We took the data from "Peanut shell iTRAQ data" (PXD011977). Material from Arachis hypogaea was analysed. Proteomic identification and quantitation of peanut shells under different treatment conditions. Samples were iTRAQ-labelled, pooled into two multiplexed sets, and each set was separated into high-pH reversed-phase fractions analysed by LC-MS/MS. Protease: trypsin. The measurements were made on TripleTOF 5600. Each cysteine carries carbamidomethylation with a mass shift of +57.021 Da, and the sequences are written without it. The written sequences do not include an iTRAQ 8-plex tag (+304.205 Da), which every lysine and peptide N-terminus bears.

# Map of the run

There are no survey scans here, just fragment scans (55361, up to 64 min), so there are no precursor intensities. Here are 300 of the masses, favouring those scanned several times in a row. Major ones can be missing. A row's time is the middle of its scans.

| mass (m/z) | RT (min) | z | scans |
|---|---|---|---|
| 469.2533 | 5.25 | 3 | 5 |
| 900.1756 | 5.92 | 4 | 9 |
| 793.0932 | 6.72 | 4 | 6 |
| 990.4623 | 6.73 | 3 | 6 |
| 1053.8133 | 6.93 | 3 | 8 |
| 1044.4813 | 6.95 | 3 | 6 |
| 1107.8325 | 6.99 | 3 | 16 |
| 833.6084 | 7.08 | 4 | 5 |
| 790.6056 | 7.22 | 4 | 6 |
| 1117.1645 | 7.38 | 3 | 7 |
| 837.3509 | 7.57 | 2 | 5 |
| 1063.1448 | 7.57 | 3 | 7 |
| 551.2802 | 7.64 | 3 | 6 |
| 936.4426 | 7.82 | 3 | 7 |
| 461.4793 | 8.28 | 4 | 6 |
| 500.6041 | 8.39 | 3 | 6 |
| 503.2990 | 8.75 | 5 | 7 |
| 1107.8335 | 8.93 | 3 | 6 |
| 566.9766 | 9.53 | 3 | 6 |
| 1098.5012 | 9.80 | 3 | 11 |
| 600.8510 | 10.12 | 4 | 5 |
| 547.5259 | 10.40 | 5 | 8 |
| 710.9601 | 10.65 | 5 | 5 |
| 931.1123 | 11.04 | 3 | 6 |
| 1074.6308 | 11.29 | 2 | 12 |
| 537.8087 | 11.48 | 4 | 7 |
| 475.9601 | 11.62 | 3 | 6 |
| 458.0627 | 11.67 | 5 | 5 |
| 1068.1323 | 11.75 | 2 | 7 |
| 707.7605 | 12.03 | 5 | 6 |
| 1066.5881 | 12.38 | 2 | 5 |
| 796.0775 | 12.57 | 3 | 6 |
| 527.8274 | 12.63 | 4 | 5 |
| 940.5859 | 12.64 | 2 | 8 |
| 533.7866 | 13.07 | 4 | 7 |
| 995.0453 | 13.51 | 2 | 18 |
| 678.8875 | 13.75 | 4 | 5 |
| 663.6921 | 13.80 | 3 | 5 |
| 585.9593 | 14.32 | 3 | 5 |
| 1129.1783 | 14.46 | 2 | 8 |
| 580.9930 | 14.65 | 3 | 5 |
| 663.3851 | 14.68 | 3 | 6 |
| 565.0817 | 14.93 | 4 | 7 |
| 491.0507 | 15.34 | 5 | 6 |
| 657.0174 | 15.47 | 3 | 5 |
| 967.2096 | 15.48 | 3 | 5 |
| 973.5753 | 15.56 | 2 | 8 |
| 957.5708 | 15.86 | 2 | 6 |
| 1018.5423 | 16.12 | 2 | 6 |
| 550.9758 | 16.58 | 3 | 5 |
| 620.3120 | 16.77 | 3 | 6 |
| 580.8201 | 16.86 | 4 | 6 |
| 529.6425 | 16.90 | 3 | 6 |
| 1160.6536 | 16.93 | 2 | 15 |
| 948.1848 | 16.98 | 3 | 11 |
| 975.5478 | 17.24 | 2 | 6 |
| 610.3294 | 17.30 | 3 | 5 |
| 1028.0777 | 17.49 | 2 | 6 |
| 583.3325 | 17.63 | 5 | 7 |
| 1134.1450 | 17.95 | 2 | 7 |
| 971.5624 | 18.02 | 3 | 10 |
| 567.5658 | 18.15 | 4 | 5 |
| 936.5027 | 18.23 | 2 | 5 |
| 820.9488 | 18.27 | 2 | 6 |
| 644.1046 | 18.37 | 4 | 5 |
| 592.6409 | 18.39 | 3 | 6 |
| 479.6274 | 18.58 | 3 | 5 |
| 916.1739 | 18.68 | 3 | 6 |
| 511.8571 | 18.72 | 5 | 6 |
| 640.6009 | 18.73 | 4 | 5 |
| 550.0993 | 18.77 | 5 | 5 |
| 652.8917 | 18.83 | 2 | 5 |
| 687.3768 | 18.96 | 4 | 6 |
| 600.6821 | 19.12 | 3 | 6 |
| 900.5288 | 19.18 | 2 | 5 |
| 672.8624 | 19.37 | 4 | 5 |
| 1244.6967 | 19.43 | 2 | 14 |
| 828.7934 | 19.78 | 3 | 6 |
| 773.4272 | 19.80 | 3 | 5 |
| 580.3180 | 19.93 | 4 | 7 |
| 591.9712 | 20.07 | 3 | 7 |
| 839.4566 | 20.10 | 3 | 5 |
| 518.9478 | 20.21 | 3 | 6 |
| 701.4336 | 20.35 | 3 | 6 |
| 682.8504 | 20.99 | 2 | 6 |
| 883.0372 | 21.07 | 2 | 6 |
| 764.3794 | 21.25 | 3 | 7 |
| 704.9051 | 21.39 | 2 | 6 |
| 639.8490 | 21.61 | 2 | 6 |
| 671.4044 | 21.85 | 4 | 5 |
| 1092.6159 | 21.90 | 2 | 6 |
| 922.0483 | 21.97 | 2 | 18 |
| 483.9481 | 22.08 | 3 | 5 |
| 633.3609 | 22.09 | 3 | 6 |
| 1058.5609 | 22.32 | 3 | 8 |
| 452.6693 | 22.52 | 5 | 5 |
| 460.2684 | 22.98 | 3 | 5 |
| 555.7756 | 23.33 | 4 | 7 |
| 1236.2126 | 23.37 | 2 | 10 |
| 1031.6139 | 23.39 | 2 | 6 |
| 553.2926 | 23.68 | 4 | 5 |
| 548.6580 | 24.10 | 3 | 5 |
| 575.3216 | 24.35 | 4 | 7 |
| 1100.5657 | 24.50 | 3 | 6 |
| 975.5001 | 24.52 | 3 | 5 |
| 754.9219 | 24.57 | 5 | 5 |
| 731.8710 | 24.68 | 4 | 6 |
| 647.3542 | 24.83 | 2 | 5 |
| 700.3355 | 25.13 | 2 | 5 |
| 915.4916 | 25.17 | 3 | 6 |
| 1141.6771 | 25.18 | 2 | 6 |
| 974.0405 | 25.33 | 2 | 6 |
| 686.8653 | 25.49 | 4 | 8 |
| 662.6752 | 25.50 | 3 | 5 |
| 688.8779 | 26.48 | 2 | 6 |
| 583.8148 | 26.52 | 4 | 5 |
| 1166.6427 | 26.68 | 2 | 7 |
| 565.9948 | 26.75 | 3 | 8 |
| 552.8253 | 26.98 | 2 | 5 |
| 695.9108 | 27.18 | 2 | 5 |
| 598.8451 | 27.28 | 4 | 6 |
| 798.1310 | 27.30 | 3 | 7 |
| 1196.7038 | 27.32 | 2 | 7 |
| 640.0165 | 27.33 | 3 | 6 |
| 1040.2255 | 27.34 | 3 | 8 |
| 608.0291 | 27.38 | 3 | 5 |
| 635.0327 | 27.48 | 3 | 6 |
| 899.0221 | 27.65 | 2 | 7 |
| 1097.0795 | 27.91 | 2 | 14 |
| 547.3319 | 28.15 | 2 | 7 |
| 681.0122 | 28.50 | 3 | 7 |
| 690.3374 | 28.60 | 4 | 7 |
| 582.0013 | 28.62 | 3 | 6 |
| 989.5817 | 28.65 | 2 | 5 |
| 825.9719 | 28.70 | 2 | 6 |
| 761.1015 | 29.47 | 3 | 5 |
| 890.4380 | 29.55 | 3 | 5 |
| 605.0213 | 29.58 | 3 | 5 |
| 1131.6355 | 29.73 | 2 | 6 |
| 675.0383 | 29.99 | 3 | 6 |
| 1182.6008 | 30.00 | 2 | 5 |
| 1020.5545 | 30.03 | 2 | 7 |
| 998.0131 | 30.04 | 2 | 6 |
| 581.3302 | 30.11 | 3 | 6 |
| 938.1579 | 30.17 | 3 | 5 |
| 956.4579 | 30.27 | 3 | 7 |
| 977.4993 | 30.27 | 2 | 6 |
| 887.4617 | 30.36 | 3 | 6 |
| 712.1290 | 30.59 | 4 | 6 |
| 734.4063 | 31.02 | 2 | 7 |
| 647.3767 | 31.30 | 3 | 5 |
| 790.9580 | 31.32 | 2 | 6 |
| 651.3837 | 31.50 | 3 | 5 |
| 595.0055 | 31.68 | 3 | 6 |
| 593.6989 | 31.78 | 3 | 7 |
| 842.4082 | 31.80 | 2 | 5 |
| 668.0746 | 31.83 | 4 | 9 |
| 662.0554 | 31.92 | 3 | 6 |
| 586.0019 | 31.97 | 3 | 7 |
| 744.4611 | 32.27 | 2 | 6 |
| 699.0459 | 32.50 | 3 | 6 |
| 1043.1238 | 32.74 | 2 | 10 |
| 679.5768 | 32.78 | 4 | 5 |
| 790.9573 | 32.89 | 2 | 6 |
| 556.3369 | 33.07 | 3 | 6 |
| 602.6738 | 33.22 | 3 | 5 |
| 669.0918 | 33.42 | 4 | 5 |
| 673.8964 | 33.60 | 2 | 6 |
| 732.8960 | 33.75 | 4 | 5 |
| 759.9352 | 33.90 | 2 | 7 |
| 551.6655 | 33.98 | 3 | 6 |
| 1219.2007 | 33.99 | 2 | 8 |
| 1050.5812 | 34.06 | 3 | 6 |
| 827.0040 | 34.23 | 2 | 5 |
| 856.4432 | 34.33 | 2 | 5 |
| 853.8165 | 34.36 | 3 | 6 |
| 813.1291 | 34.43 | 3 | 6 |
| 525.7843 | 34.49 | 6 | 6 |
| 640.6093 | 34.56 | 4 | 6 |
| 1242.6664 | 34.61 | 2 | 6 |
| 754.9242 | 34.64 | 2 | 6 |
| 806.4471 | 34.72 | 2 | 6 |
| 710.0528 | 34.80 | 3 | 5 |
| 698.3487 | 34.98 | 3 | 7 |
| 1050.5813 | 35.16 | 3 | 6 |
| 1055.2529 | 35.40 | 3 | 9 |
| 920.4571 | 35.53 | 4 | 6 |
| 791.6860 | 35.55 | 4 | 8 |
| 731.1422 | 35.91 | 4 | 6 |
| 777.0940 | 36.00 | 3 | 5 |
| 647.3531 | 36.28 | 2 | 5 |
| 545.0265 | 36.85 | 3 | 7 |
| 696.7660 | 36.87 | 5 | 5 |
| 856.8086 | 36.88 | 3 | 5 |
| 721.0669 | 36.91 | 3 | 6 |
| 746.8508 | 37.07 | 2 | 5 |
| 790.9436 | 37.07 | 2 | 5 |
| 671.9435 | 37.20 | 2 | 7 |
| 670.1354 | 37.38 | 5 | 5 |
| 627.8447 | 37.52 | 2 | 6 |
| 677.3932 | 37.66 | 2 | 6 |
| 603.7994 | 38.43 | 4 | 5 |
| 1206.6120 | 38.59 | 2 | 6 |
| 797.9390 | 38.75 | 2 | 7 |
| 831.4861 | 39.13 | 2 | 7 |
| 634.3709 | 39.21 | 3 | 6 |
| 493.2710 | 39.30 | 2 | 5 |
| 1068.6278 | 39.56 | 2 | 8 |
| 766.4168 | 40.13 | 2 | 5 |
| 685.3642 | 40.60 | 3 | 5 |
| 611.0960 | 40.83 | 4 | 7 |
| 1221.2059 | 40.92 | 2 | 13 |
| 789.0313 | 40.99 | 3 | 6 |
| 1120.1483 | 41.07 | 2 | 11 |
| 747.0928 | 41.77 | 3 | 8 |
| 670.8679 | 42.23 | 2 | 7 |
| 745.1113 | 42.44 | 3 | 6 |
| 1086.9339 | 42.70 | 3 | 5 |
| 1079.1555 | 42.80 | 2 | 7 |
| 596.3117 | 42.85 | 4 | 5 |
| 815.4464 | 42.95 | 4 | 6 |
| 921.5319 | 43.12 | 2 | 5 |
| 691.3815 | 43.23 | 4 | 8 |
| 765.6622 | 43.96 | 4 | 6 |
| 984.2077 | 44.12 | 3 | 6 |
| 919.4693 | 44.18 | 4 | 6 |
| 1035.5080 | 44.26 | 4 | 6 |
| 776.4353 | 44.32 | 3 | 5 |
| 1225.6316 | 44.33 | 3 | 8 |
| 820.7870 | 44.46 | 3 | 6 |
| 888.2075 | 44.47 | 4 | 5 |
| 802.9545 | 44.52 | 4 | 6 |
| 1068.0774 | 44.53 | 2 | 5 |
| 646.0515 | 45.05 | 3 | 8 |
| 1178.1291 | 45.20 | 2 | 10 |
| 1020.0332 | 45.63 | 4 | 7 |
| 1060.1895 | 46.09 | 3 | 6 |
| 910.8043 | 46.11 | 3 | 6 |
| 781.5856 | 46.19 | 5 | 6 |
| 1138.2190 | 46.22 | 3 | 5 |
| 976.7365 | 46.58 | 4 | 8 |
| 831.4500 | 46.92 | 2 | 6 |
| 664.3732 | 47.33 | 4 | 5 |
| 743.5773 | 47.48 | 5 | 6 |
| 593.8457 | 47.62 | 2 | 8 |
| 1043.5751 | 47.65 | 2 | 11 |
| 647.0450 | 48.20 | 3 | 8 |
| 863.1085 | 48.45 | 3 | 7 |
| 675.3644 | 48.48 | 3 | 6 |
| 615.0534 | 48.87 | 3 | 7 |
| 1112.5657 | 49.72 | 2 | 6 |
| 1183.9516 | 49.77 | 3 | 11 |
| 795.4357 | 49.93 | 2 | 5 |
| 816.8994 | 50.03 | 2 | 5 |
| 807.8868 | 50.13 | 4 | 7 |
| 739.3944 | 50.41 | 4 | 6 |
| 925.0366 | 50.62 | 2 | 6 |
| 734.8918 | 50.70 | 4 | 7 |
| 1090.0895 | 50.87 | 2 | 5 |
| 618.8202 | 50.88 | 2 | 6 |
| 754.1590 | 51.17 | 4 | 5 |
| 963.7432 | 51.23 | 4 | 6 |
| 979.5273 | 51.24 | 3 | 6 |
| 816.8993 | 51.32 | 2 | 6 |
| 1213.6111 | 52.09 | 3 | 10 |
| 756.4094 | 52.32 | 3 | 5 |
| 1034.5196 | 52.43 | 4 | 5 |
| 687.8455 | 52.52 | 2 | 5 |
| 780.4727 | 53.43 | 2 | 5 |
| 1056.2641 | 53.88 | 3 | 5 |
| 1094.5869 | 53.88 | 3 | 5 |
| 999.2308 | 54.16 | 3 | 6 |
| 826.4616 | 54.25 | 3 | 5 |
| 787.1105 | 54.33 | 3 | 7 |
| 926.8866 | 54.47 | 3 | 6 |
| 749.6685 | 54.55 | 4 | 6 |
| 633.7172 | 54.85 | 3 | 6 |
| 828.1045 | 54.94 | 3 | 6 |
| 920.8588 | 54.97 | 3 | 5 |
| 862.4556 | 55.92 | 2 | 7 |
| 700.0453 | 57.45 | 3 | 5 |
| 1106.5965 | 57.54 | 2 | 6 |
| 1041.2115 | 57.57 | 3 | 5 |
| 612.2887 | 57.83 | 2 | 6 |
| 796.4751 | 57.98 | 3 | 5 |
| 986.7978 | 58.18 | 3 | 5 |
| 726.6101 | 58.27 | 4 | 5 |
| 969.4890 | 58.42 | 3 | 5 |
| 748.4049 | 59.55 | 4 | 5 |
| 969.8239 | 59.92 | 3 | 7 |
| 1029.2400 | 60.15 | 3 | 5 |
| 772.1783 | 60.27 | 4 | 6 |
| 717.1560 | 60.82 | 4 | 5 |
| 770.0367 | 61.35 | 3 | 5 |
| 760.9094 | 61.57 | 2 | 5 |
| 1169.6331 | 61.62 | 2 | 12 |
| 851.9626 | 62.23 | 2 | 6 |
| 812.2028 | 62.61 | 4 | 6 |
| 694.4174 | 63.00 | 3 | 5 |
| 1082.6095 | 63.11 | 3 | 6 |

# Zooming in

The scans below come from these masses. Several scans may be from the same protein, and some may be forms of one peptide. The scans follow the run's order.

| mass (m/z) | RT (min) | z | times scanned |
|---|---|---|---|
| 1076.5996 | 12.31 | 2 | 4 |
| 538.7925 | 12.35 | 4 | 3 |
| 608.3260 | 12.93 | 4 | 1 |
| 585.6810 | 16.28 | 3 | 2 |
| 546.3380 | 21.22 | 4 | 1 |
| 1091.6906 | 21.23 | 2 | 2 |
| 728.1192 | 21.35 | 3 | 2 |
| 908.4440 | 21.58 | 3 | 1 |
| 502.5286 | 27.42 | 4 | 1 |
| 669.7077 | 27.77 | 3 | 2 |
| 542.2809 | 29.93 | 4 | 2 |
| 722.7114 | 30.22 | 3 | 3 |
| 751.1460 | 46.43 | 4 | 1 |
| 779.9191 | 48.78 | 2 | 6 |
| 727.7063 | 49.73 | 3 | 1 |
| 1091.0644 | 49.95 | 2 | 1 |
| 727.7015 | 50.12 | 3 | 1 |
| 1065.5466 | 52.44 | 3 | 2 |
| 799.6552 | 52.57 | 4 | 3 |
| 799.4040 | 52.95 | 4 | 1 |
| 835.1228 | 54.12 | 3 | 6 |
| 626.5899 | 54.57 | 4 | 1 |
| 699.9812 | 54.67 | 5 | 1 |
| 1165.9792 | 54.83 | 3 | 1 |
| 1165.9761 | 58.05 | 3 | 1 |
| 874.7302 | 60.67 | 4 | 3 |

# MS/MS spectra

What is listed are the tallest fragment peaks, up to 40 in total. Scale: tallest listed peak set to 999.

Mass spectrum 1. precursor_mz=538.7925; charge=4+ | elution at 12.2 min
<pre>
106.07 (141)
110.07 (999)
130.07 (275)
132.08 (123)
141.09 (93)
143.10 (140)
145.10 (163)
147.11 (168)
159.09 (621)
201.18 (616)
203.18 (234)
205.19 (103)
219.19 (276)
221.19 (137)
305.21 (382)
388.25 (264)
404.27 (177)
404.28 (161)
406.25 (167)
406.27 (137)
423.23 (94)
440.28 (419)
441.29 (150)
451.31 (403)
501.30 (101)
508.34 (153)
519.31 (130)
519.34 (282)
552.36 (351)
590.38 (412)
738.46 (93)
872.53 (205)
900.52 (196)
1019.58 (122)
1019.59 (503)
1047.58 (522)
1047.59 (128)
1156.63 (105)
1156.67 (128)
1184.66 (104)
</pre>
Assignments:
110.07,Imm-H
159.09,Imm-W
451.31,y1
552.36,y2
872.53,a6
900.52,b6
404.28,b1
519.31,b2
1047.59,b7
1184.66,b8
501.30,b2-H2O
738.46,y3
Hits: {"VDRPGAFHTEWTK": "almost certain, 99%"}
Source protein: 6-phosphogluconate dehydrogenase, decarboxylating (Ahy_A04g020728, A0A445DIG0)

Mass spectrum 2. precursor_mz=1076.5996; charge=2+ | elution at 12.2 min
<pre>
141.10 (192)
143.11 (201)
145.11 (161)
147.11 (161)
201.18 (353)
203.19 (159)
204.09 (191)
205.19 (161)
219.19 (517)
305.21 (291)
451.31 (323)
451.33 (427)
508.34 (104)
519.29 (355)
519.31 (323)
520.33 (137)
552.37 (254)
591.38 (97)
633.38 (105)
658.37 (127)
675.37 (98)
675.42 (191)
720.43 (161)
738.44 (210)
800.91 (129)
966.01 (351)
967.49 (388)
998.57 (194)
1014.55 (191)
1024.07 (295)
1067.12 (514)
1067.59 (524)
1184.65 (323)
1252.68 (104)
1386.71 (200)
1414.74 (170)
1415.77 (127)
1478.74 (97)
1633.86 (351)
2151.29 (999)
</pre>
The same neutral mass as scan 1, at another charge and at about the same time. Recurring here: scan 1's b2, b8, y2 and y3.
Assignments:
1067.59,precursor-H2O++
1633.86,y11
1184.65,b8
519.31,b2
305.21,cleaved tag
552.37,y2
738.44,y3
1414.74,b10
720.43,y3-H2O
800.91,b11++
1252.68,y7
Hits: {"VDRPGAFHTEWTK": "highly likely, 90%"}
Source protein: 6-phosphogluconate dehydrogenase, decarboxylating (Ahy_A04g020728, A0A445DIG0)

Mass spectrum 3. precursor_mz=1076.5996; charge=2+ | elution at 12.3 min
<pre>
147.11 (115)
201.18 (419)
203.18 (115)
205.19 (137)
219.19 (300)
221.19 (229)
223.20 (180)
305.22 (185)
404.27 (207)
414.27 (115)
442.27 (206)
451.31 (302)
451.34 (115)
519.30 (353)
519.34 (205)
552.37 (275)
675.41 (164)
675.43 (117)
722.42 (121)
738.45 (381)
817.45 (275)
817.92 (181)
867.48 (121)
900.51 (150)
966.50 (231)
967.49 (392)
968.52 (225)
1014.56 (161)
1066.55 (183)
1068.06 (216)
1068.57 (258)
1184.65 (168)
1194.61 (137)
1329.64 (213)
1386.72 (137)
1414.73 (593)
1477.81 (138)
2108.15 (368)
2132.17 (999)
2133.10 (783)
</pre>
The same precursor as scan 2 and at about the same time. Shared peaks include that scan's b2, b8, b10, y2 and y3.
Assignments:
1414.73,b10
738.45,y3
519.30,b2
451.31,y1
817.45,y11++
552.37,y2
968.52,y5
1068.06,precursor-NH3++
404.27,b1
1184.65,b8
675.41,b3
900.51,b6
867.48,y4
Hits: {"VDRPGAFHTEWTK": "almost certain, 99%"}
Source protein: 6-phosphogluconate dehydrogenase, decarboxylating (Ahy_A04g020728, A0A445DIG0)

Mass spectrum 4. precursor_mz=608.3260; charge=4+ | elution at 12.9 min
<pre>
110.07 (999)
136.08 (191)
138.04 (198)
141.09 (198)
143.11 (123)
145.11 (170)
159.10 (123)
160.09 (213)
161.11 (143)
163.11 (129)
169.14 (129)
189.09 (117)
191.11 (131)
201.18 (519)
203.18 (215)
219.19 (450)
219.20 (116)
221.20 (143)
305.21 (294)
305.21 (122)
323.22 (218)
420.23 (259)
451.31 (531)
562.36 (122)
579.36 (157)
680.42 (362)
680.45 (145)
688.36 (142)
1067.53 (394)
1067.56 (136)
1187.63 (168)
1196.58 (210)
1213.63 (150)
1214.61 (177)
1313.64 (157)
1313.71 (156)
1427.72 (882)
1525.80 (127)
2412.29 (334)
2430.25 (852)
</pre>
Assignments:
110.07,Imm-H
1427.72,b10
451.31,y1
1067.53,b7
680.42,y3
305.21,cleaved tag
420.23,b1
1196.58,b8-H2O
1214.61,b8
579.36,y2
688.36,b3-NH3
Hits: {"N(deam)REFAGSFVNVSHTQK": "more likely than not, 80%", "other": "less likely, 20%"}
Source protein: Tyrosinase copper-binding domain-containing protein (Ahy_B03g063269, A0A444ZWU6), if the peptide is right

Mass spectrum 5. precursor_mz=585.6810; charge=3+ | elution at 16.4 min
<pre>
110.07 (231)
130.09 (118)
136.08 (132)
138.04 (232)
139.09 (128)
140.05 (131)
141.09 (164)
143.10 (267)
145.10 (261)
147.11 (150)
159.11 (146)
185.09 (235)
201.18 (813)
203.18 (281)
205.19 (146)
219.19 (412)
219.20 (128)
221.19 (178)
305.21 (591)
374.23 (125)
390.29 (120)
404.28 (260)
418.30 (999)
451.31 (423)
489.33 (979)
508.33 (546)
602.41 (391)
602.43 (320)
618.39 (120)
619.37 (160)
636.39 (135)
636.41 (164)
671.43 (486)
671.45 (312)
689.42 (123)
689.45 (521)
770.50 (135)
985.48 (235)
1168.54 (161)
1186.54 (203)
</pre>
Assignments:
418.30,b1
489.33,b2
305.21,cleaved tag
508.33,y2
671.43,b4-H2O
451.31,y1
602.41,b3
770.50,b5-H2O
636.39,y3
Hits: {"LALSVTTEQGK": "almost certain, 99%"}
Source protein: methylmalonate-semialdehyde dehydrogenase (CoA acylating) (Ahy_B03g063331, A0A444ZX37)

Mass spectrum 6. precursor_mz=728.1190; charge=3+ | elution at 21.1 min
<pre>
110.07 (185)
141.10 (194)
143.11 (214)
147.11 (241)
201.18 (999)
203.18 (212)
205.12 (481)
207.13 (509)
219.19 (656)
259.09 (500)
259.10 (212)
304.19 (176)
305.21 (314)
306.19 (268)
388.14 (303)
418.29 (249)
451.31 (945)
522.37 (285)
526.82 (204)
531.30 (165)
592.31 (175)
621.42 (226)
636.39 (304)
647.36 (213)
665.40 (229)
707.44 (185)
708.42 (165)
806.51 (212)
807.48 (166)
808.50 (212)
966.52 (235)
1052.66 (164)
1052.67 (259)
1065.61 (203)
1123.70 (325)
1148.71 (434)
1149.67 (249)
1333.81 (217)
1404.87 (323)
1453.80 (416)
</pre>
Assignments:
451.31,y1
1123.70,b5
1404.87,b8
1333.81,b7
526.82,b4++
1052.66,b4
Hits: {"KLSDAPLAIVDK": "highly likely, 90%"}
Source protein: ribose-phosphate diphosphokinase (Ahy_A02g009996, A0A445EIR7)

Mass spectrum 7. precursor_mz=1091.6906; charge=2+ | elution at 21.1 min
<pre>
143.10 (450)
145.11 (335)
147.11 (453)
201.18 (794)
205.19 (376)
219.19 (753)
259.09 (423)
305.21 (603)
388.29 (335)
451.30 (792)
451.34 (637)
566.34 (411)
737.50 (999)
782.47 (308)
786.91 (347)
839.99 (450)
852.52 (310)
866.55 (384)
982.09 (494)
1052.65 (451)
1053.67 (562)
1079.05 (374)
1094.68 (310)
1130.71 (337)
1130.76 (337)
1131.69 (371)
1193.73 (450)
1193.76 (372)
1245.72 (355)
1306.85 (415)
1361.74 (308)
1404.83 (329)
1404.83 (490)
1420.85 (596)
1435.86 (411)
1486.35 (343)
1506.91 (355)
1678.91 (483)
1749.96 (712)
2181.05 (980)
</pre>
Assignments:
737.50,b1
305.21,cleaved tag
1052.65,b4
566.34,y2
1245.72,y9
1130.71,y8
Hits: {"KLSDAPLAIVDK": "highly likely, 90%"}
Source protein: ribose-phosphate diphosphokinase (Ahy_A02g009996, A0A445EIR7)

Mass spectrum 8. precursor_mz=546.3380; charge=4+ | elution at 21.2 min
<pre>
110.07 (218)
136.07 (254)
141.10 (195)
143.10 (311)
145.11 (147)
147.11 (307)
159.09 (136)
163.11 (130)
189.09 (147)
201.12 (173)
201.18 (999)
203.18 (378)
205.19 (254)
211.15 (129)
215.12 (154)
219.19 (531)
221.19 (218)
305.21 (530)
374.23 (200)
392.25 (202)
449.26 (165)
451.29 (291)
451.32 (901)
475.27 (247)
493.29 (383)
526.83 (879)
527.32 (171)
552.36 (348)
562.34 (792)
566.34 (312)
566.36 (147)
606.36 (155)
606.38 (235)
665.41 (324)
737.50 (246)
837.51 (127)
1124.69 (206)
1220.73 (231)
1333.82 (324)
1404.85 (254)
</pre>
The same neutral mass as scan 6, in a different charge state and at about the same time. Recurring here: that scan's b4++, b7, b8 and y1.
Assignments:
451.32,y1
526.83,b4++
562.34,b5++
665.41,y3
1333.82,b7
566.34,y2
1404.85,b8
737.50,b1
1220.73,b6
Hits: {"KLSDAPLAIVDK": "almost certain, 99%"}
Source protein: ribose-phosphate diphosphokinase (Ahy_A02g009996, A0A445EIR7)

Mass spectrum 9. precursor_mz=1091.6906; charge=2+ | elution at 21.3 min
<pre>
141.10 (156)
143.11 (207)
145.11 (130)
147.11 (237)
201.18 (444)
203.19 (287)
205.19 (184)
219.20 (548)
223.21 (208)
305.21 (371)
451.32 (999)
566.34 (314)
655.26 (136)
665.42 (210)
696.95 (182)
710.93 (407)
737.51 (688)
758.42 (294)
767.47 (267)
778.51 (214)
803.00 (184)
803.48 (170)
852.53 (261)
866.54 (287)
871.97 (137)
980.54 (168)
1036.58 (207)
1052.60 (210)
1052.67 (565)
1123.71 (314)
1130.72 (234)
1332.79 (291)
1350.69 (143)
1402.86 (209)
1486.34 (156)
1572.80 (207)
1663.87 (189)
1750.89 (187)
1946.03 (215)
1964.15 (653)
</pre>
Same precursor as scan 7 and at about the same time. Recurring here: scan 7's b1, b4, y2 and y8.
Assignments:
451.32,y1
737.51,b1
1052.67,b4
305.21,cleaved tag
566.34,y2
1123.71,b5
1332.79,y10
866.54,b11++
1130.72,y8
778.51,y4
665.42,y3
Hits: {"KLSDAPLAIVDK": "almost certain, 99%"}
Source protein: ribose-phosphate diphosphokinase (Ahy_A02g009996, A0A445EIR7)

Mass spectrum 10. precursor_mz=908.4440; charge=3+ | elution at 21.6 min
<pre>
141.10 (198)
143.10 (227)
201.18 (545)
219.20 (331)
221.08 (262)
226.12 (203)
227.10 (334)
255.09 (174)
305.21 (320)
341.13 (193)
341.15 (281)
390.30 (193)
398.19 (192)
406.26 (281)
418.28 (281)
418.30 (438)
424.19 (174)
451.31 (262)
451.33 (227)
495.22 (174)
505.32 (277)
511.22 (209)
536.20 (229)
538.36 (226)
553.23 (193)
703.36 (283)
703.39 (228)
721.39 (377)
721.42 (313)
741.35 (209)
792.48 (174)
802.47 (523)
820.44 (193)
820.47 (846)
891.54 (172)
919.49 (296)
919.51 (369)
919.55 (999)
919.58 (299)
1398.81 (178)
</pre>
Assignments:
919.55,b6
820.47,b5
802.47,b5-H2O
721.39,b4
305.21,cleaved tag
341.15,internal PQD
406.26,b1
505.32,b2
221.08,y2
703.39,b4-H2O
792.48,a5
Hits: {"TVESVVPQDETVAPEGGTSVESSD": "highly likely, 90%"}
Source protein: VPS9 domain-containing protein (Ahy_A08g038339, A0A445BTI1)

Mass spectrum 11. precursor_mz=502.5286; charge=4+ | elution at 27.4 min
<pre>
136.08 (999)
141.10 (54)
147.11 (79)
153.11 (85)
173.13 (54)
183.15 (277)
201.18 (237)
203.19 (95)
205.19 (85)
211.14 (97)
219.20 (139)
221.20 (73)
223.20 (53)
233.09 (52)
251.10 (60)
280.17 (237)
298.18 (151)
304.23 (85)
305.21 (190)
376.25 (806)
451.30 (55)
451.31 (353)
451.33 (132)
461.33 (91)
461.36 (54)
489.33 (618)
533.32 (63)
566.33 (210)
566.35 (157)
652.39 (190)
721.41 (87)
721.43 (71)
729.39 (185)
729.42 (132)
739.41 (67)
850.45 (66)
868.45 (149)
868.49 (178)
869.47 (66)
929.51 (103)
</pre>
Assignments:
136.08,Imm-Y
376.25,b1
489.33,b2
451.31,y1
183.15,internal PI-CO
305.21,cleaved tag
652.39,b3
868.49,b5
566.35,y2
729.42,y3
929.51,y5
211.14,internal PI
461.33,a2
721.41,b4-H2O
739.41,b4
850.45,b5-H2O
251.10,internal YS
233.09,internal YS-H2O
Hits: {"ALYSEPISLYDK": "almost certain, 99%"}
Source protein: Agglutinin (DS421_19g665300, A0A6B9VCJ7)

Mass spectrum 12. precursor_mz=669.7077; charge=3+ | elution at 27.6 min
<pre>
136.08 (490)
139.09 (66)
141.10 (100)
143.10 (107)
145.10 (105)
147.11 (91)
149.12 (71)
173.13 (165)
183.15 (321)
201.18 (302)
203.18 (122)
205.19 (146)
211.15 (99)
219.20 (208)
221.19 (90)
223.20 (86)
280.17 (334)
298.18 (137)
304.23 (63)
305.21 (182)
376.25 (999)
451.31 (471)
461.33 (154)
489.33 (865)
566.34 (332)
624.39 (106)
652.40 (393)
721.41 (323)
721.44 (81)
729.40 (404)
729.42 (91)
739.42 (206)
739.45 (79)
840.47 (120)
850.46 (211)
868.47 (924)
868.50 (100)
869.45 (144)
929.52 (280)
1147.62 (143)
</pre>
The same neutral mass as scan 11, at another charge and at about the same time. Shared peaks include that scan's b1, b2, b3, b4, b5, y1, y2 and y5.
Assignments:
376.25,b1
868.47,b5
489.33,b2
136.08,Imm-Y
451.31,y1
729.40,y3
652.40,b3
566.34,y2
721.41,b4-H2O
929.52,y5
850.46,b5-H2O
739.42,b4
305.21,cleaved tag
461.33,a2
1147.62,b8-H2O
840.47,a5
624.39,a3
Hits: {"ALYSEPISLYDK": "almost certain, 99%"}
Source protein: Agglutinin (DS421_19g665300, A0A6B9VCJ7)

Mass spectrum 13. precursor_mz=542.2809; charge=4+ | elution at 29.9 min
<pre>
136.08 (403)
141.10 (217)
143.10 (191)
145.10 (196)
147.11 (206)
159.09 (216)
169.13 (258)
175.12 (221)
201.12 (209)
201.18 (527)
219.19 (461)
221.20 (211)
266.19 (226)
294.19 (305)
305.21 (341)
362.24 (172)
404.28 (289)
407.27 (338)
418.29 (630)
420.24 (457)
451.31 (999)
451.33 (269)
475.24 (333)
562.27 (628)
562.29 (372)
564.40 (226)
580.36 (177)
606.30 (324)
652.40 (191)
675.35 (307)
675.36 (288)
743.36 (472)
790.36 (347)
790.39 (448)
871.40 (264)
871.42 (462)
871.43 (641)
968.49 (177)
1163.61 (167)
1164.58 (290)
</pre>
Assignments:
871.43,y7-H2O
562.27,y4
743.36,b4
871.42,b5
420.24,b1
790.39,y6
305.21,cleaved tag
407.27,internal PPVL
475.24,y3
606.30,b3
1164.58,b8
675.36,y5
175.12,y1
159.09,Imm-W
968.49,b6
Hits: {"N(deam)AN(deam)HQPPVLVDLSWNR": "almost certain, 99%"}
Source protein: Tyrosinase copper-binding domain-containing protein (Ahy_B03g063269, A0A444ZWU6)

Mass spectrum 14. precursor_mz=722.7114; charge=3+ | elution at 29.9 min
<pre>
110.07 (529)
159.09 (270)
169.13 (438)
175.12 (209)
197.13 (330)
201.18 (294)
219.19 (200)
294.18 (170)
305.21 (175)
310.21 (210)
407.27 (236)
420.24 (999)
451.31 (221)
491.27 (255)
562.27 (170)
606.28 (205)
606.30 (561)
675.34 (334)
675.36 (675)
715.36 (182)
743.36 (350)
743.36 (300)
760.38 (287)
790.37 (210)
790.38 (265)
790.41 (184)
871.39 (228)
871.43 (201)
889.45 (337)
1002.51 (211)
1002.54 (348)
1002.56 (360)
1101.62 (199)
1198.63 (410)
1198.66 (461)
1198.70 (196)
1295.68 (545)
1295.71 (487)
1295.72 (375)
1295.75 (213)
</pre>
Same neutral mass as scan 13, in a different charge state and at about the same time. The peaks in common include that scan's b1, b3, b4, b5, y1, y4, y5 and y6.
Assignments:
420.24,b1
675.36,y5
606.30,b3
110.07,Imm-H
1295.71,y11
1198.66,y10
169.13,internal PV-CO
1002.54,y8
889.45,y7
197.13,internal PV
743.36,b4
159.09,Imm-W
790.38,y6
407.27,internal PPVL
310.21,internal PVL
175.12,y1
871.43,b5
1101.62,y9
294.18,internal PPV
562.27,y4
Hits: {"N(deam)AN(deam)HQPPVLVDLSWNR": "almost certain, 99%"}
Source protein: Tyrosinase copper-binding domain-containing protein (Ahy_B03g063269, A0A444ZWU6)

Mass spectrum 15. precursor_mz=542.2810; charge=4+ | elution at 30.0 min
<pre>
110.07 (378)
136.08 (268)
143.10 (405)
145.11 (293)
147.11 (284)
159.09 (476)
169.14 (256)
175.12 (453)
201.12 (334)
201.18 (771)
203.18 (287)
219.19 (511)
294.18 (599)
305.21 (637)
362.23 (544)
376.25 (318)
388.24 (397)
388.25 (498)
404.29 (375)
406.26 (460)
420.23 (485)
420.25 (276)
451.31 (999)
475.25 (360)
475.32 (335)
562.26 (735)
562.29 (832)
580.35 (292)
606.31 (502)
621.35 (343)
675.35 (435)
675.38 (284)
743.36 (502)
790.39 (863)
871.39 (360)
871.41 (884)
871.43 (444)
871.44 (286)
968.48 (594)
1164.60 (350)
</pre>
The same precursor as scan 13 and at about the same time. Shared peaks include scan 13's b3, b4, b5, b6, b8, y1, y3 and y6.
Assignments:
871.41,b5
790.39,y6
294.18,internal PPV
968.48,b6
606.31,b3
743.36,b4
420.23,b1
159.09,Imm-W
175.12,y1
675.35,y5
110.07,Imm-H
475.25,y3
1164.60,b8
871.44,y7-H2O
Hits: {"N(deam)AN(deam)HQPPVLVDLSWNR": "almost certain, 99%"}
Source protein: Tyrosinase copper-binding domain-containing protein (Ahy_B03g063269, A0A444ZWU6)

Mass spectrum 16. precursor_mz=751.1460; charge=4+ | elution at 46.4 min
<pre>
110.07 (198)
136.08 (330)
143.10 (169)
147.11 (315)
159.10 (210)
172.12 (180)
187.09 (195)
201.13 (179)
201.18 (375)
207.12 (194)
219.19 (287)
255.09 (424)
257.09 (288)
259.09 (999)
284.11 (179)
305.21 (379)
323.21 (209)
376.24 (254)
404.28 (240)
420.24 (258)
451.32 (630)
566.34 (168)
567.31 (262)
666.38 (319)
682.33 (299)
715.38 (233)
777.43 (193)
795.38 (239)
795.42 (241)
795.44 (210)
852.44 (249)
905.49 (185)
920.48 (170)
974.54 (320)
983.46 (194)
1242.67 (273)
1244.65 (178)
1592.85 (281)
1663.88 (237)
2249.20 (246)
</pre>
Assignments: no ion series assigned
Hits: unknown

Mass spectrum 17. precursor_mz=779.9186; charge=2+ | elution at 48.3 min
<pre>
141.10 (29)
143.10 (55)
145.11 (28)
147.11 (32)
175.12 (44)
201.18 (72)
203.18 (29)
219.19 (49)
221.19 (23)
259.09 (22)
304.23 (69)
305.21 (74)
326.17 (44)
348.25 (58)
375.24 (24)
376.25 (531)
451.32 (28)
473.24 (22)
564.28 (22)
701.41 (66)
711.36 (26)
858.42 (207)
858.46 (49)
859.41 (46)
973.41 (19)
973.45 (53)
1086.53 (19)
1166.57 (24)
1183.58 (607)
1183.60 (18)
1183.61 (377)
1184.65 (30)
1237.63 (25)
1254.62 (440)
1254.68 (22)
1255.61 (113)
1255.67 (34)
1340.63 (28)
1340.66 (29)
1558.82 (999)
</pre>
Assignments:
1558.82,precursor
376.25,b1
858.42,y7
305.21,cleaved tag
701.41,b4
348.25,a1
973.45,y8
175.12,y1
326.17,internal PLN(deam)
711.36,y6
1237.63,b9
1166.57,y10-NH3
473.24,internal PLN(deam)F
564.28,y5
1086.53,y9
1183.60,y10
Hits: {"APLN(deam)FFGNAFR": "almost certain, 99%"}
Source protein: Tyrosinase copper-binding domain-containing protein (Ahy_B03g063269, A0A444ZWU6)

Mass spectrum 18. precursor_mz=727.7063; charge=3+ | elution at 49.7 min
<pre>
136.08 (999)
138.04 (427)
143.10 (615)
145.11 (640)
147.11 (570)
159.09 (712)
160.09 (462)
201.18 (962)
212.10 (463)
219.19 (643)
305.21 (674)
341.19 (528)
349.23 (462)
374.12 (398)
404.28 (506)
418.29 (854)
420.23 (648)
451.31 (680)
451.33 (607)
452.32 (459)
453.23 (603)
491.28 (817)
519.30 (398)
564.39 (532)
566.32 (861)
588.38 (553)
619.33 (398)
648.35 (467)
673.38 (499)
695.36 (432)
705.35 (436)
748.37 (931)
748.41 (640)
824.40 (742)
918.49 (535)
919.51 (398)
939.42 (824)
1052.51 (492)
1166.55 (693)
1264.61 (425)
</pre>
Assignments:
939.42,y7
824.40,y6
1166.55,y9
305.21,cleaved tag
453.23,y3
918.49,b5
1052.51,y8
695.36,y5
Hits: {"WQEVAPNIDEELFMR": "almost certain, 99%"}
Source protein: FAD-binding PCMH-type domain-containing protein (Ahy_Scaffold6g107883, A0A444WP31)

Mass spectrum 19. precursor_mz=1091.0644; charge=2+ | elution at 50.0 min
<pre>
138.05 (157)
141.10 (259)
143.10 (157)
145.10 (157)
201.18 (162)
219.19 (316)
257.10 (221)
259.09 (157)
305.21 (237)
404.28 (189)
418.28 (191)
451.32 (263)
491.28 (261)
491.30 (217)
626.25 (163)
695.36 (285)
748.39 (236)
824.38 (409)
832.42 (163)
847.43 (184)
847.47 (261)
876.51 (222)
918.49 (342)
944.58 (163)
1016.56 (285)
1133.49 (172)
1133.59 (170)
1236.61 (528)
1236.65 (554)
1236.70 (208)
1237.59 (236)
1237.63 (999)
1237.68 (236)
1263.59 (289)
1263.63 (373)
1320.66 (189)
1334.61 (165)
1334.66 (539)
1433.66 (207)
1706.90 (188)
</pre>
Same neutral mass as scan 18, in a different charge state and at about the same time. Shared peaks include scan 18's b5, y5 and y6.
Assignments:
1334.66,y11
824.38,y6
918.49,b5
1263.59,y10
695.36,y5
847.47,b4
748.39,b3
491.30,b1
Hits: {"WQEVAPNIDEELFMR": "highly likely, 90%"}
Source protein: FAD-binding PCMH-type domain-containing protein (Ahy_Scaffold6g107883, A0A444WP31)

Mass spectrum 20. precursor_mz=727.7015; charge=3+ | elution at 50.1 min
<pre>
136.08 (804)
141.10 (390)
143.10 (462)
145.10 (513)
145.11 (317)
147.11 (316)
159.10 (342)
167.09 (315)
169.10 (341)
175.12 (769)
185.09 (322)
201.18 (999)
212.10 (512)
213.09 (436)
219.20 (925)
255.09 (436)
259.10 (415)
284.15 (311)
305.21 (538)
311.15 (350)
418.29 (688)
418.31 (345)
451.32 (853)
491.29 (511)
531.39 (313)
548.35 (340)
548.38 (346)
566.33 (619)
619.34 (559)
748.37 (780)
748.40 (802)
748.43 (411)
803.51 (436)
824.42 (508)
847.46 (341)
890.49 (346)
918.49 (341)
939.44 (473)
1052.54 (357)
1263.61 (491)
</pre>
Same neutral mass as scan 19, in a different charge state and at about the same time. The peaks in common include that scan's b1, b3, b4, b5 and y10.
Assignments:
748.40,b3
175.12,y1
619.34,b2
491.29,b1
1263.61,y10
939.44,y7
847.46,b4
918.49,b5
Hits: {"WQEVAPNIDEELFMR": "almost certain, 99%"}
Source protein: FAD-binding PCMH-type domain-containing protein (Ahy_Scaffold6g107883, A0A444WP31)

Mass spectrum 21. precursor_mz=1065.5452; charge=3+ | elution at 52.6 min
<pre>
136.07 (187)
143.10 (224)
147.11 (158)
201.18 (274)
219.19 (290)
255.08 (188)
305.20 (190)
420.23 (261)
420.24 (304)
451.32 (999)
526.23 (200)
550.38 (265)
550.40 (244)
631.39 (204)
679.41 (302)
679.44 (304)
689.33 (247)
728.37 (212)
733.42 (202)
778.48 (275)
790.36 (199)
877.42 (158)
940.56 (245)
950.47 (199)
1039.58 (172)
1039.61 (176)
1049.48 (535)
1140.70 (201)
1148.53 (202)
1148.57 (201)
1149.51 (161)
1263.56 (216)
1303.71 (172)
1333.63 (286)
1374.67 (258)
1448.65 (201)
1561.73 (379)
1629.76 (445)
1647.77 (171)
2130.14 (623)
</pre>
Assignments:
451.32,y1
2130.14,y16-NH3
1629.76,b14-H2O
679.44,y3
1333.63,b11
778.48,y4
550.40,y2
526.23,internal YTNF
136.07,Imm-Y
1039.61,y6
1303.71,y8
1647.77,b14
Hits: {"NGPDTSGDVDANLSLMYTNFVEVK": "highly likely, 90%"}
Source protein: Tyrosinase copper-binding domain-containing protein (Ahy_B03g063269, A0A444ZWU6)

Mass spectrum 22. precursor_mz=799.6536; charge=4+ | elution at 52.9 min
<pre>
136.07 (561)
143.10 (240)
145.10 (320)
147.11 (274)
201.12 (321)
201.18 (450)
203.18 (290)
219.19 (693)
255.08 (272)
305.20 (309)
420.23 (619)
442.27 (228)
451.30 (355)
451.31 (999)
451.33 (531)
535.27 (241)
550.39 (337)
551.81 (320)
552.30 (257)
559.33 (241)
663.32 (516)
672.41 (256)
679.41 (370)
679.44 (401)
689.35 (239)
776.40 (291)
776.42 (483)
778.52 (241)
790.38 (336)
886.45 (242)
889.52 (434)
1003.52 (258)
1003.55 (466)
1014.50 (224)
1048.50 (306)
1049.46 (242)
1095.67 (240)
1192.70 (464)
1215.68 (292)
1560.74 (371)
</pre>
Assignments:
451.31,y1
420.23,b1
136.07,Imm-Y
679.41,y3
550.39,y2
790.38,b5
1049.46,b8
689.35,b4
Hits: {"N(deam)GPDTSGDVDANLSLMYTNFVEVK": "highly likely, 90%"}
Source protein: Tyrosinase copper-binding domain-containing protein (Ahy_B03g063269, A0A444ZWU6)

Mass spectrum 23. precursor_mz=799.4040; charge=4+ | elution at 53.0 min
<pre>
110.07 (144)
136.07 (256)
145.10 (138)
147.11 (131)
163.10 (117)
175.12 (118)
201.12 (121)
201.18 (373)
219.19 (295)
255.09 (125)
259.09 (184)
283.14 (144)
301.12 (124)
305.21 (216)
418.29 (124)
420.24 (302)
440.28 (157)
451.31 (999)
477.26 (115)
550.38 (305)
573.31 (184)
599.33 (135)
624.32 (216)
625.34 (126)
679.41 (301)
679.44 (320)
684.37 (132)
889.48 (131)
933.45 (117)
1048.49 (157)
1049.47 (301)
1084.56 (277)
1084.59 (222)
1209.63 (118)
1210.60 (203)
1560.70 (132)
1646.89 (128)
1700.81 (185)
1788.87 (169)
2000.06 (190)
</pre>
Assignments:
679.44,y3
550.38,y2
136.07,Imm-Y
1048.49,b8
933.45,b7
Hits: {"NGPDTSGDVDANLSLMYTNFVEVK": "about even, 60%", "other": "about even, 40%"}
Source protein: Tyrosinase copper-binding domain-containing protein (Ahy_B03g063269, A0A444ZWU6), if the peptide is right

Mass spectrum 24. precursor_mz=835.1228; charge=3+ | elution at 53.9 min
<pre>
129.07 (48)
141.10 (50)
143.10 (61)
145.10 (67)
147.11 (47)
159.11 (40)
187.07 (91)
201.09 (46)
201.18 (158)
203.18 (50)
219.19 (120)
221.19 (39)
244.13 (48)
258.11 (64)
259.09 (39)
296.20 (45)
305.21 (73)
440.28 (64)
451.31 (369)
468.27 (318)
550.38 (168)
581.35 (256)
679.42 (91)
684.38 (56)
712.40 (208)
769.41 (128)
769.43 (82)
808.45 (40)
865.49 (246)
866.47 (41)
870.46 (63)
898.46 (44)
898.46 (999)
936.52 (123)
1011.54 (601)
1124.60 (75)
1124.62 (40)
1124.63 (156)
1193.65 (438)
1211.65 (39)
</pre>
Assignments:
898.46,b5
1011.54,b6
1193.65,b8-H2O
451.31,y1
468.27,b1
581.35,b2
865.49,y5
712.40,b3
550.38,y2
1124.63,b7
769.41,b4
936.52,y6
187.07,internal GE
679.42,y3
305.21,cleaved tag
258.11,internal GAE
440.28,a1
870.46,a5
129.07,internal GA
244.13,internal SVG
201.09,internal AE
1211.65,b8
Hits: {"YLMGEILSVGAEAGEEVK": "almost certain, 99%"}
Source protein: 20 kDa chaperonin-like (DS421_19g648330, A0A6B9V6B8)

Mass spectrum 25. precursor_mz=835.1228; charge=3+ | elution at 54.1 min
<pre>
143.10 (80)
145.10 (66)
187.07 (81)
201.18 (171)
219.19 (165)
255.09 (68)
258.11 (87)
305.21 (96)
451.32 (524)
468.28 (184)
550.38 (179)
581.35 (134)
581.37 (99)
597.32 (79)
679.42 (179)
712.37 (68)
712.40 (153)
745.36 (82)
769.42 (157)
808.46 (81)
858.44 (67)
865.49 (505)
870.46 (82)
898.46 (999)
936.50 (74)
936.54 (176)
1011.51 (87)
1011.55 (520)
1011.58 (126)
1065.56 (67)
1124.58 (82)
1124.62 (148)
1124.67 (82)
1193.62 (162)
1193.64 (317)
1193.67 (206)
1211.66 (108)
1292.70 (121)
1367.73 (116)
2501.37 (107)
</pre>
Same precursor as scan 24 and at about the same time. The peaks in common include that scan's b6, b7, b8, y1, y2, y3, y5 and y6.
Assignments:
898.46,b5
451.32,y1
1011.55,b6
865.49,y5
1193.64,b8-H2O
468.28,b1
550.38,y2
679.42,y3
936.54,y6
1193.62,y9
769.42,b4
712.40,b3
1124.62,b7
1292.70,y10
1367.73,b10
1211.66,b8
581.37,b2
305.21,cleaved tag
258.11,internal GAE
870.46,a5
187.07,internal GE
808.46,y4
597.32,y9++
1065.56,y7
Hits: {"YLMGEILSVGAEAGEEVK": "almost certain, 99%"}
Source protein: 20 kDa chaperonin-like (DS421_19g648330, A0A6B9V6B8)

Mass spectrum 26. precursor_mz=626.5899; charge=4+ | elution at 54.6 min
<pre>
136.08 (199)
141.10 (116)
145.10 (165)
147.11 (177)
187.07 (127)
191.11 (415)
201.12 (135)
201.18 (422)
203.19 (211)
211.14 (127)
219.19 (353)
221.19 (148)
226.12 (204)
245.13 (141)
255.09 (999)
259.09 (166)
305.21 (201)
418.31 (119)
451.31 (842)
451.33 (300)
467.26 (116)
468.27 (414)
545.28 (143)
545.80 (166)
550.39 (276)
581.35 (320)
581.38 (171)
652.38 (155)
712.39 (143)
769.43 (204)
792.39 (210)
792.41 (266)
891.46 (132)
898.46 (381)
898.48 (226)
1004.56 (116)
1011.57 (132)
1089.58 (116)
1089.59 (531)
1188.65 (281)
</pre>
The same neutral mass as scan 24, in a different charge state. Recurring here: scan 24's b1, b2, b3, b5, y1 and y2.
Assignments:
451.31,y1
468.27,b1
898.46,b5
581.35,b2
550.39,y2
305.21,cleaved tag
136.08,Imm-Y
712.39,b3
Hits: {"YLMGEILSVGAEAGEEVK": "highly likely, 90%"}
Source protein: 20 kDa chaperonin-like (DS421_19g648330, A0A6B9V6B8)

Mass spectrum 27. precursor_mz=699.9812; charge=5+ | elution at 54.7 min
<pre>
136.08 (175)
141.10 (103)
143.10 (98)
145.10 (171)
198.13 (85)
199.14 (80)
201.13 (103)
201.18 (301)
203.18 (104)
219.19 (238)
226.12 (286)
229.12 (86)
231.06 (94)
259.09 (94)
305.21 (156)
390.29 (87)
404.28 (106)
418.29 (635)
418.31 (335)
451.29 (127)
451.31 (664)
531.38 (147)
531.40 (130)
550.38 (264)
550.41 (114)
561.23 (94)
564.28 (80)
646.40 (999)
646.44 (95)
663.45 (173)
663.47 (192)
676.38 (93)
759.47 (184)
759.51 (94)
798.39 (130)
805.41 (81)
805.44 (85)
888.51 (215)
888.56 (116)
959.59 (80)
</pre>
Assignments:
646.40,b3
451.31,y1
418.29,b1
226.12,internal PQ
550.38,y2
888.51,b5
663.47,y3
136.08,Imm-Y
305.21,cleaved tag
531.38,b2
646.44,y3-NH3
231.06,internal DD
759.51,b4
561.23,internal PQYGD
390.29,a1
199.14,internal VV
959.59,b6
Hits: {"LIDLEADDDDSVVVTLVPQYGDGVIVK": "highly likely, 90%"}
Source protein: Tyrosinase copper-binding domain-containing protein (Ahy_B03g063269, A0A444ZWU6)

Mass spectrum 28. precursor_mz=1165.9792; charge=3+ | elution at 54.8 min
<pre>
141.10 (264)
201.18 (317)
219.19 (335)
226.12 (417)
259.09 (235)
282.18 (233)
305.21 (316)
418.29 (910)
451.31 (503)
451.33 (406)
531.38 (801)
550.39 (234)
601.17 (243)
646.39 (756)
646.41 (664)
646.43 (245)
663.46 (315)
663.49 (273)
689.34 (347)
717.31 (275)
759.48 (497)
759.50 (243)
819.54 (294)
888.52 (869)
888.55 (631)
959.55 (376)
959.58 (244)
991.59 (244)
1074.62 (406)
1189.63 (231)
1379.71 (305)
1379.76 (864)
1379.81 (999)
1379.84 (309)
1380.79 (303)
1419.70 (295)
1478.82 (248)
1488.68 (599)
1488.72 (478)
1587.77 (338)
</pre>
Same neutral mass as scan 27, at another charge and at about the same time. Recurring here: scan 27's b1, b2, b3, b5, b6, y2 and y3.
Assignments:
418.29,b1
888.52,b5
1379.76,y10
531.38,b2
646.41,b3
759.48,b4
1488.72,b11-H2O
226.12,internal PQ
451.33,y1
1074.62,b7
1587.77,b12-H2O
305.21,cleaved tag
663.46,y3
1419.70,b10
819.54,y5
959.58,b6
991.59,y7
550.39,y2
1189.63,b8
Hits: {"LIDLEADDDDSVVVTLVPQYGDGVIVK": "almost certain, 99%"}
Source protein: Tyrosinase copper-binding domain-containing protein (Ahy_B03g063269, A0A444ZWU6)

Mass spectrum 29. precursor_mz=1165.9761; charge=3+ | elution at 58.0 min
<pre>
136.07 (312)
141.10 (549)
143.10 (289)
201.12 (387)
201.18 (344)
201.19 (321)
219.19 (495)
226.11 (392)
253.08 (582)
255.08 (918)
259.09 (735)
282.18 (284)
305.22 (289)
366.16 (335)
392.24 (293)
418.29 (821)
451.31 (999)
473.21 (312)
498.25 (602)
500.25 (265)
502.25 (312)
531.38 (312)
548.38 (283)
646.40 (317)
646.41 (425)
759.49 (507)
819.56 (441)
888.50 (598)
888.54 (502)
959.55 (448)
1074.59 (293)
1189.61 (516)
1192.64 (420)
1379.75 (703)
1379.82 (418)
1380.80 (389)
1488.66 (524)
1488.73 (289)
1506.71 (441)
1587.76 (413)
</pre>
Same precursor as scan 28, but 3 min later. Shared peaks include that scan's b1, b2, b3, b4, b5, b8, y1 and y5.
Assignments:
451.31,y1
418.29,b1
1189.61,b8
759.49,b4
888.54,b5
819.56,y5
1506.71,b11
646.41,b3
1587.76,b12-H2O
136.07,Imm-Y
531.38,b2
1074.59,b7
Hits: {"LIDLEADDDDSVVVTLVPQYGDGVIVK": "highly likely, 90%"}
Source protein: Tyrosinase copper-binding domain-containing protein (Ahy_B03g063269, A0A444ZWU6)

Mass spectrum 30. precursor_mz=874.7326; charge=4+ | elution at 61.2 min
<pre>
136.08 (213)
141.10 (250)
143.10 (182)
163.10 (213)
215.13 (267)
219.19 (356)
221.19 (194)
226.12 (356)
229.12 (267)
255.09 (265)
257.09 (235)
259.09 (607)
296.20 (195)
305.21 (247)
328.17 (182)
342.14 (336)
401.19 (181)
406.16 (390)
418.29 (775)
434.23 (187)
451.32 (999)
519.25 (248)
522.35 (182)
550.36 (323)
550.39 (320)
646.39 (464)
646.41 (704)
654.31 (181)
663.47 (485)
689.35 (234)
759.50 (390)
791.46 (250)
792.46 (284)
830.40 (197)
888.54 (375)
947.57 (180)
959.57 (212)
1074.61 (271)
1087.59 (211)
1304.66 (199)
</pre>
Same neutral mass as scan 29, in a different charge state, but 3 min later. Shared peaks include that scan's b1, b3, b4, b5, b7 and y1.
Assignments:
451.32,y1
418.29,b1
646.41,b3
663.47,y3
759.50,b4
888.54,b5
550.39,y2
1074.61,b7
136.08,Imm-Y
959.57,b6
1304.66,b9
Hits: {"LIDLEADDDDSVVVTLVPQYGDGVIVK": "highly likely, 90%"}
Source protein: Tyrosinase copper-binding domain-containing protein (Ahy_B03g063269, A0A444ZWU6)

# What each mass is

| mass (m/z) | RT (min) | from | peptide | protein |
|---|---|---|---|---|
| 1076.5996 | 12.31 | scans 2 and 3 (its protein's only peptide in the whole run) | VDRPGAFHTEWTK | 6-phosphogluconate dehydrogenase, decarboxylating (A0A445DIG0) (rests on one peptide) |
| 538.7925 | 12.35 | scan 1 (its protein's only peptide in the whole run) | VDRPGAFHTEWTK | 6-phosphogluconate dehydrogenase, decarboxylating (A0A445DIG0) (rests on one peptide) |
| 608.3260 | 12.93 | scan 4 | N(deam)REFAGSFVNVSHTQK (uncertain) | Tyrosinase copper-binding domain-containing protein (A0A444ZWU6), if the peptide is right |
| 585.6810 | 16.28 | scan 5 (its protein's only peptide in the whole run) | LALSVTTEQGK | methylmalonate-semialdehyde dehydrogenase (CoA acylating) (A0A444ZX37) (rests on one peptide) |
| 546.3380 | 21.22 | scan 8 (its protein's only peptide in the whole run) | KLSDAPLAIVDK | ribose-phosphate diphosphokinase (A0A445EIR7) (rests on one peptide) |
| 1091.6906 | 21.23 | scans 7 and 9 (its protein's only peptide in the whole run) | KLSDAPLAIVDK | ribose-phosphate diphosphokinase (A0A445EIR7) (rests on one peptide) |
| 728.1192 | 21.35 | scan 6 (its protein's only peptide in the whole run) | KLSDAPLAIVDK | ribose-phosphate diphosphokinase (A0A445EIR7) (rests on one peptide) |
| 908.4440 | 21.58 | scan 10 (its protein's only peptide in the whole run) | TVESVVPQDETVAPEGGTSVESSD | VPS9 domain-containing protein (A0A445BTI1) (rests on one peptide) |
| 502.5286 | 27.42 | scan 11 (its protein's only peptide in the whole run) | ALYSEPISLYDK | Agglutinin (A0A6B9VCJ7) (rests on one peptide) |
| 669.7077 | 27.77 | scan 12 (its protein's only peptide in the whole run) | ALYSEPISLYDK | Agglutinin (A0A6B9VCJ7) (rests on one peptide) |
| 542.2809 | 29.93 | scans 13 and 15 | N(deam)AN(deam)HQPPVLVDLSWNR | Tyrosinase copper-binding domain-containing protein (A0A444ZWU6) |
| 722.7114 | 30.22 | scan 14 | N(deam)AN(deam)HQPPVLVDLSWNR | Tyrosinase copper-binding domain-containing protein (A0A444ZWU6) |
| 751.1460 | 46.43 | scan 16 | unknown | - |
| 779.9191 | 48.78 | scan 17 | APLN(deam)FFGNAFR | Tyrosinase copper-binding domain-containing protein (A0A444ZWU6) |
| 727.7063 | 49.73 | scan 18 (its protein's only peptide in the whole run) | WQEVAPNIDEELFMR | FAD-binding PCMH-type domain-containing protein (A0A444WP31) (rests on one peptide) |
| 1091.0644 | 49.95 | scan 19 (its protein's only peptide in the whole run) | WQEVAPNIDEELFMR | FAD-binding PCMH-type domain-containing protein (A0A444WP31) (rests on one peptide) |
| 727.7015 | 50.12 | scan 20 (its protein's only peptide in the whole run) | WQEVAPNIDEELFMR | FAD-binding PCMH-type domain-containing protein (A0A444WP31) (rests on one peptide) |
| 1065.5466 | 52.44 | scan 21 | NGPDTSGDVDANLSLMYTNFVEVK | Tyrosinase copper-binding domain-containing protein (A0A444ZWU6) |
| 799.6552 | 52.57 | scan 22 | N(deam)GPDTSGDVDANLSLMYTNFVEVK | Tyrosinase copper-binding domain-containing protein (A0A444ZWU6) |
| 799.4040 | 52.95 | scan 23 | NGPDTSGDVDANLSLMYTNFVEVK (uncertain) | Tyrosinase copper-binding domain-containing protein (A0A444ZWU6), if the peptide is right |
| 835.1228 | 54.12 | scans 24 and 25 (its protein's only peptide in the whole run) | YLMGEILSVGAEAGEEVK | 20 kDa chaperonin-like (A0A6B9V6B8) (rests on one peptide) |
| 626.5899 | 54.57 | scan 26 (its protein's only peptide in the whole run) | YLMGEILSVGAEAGEEVK | 20 kDa chaperonin-like (A0A6B9V6B8) (rests on one peptide) |
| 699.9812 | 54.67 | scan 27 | LIDLEADDDDSVVVTLVPQYGDGVIVK | Tyrosinase copper-binding domain-containing protein (A0A444ZWU6) |
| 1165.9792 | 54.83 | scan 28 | LIDLEADDDDSVVVTLVPQYGDGVIVK | Tyrosinase copper-binding domain-containing protein (A0A444ZWU6) |
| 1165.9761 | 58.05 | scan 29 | LIDLEADDDDSVVVTLVPQYGDGVIVK | Tyrosinase copper-binding domain-containing protein (A0A444ZWU6) |
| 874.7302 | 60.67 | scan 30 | LIDLEADDDDSVVVTLVPQYGDGVIVK | Tyrosinase copper-binding domain-containing protein (A0A444ZWU6) |

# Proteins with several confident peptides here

- Scans 13, 14, 15, 17, 21, 22, 27, 28, 29 and 30: 4 peptides of Tyrosinase copper-binding domain-containing protein (Ahy_B03g063269, A0A444ZWU6). These scans cover residues 248-298 and 536-562 of its 571 residues. Scans 4 and 23 may belong here too.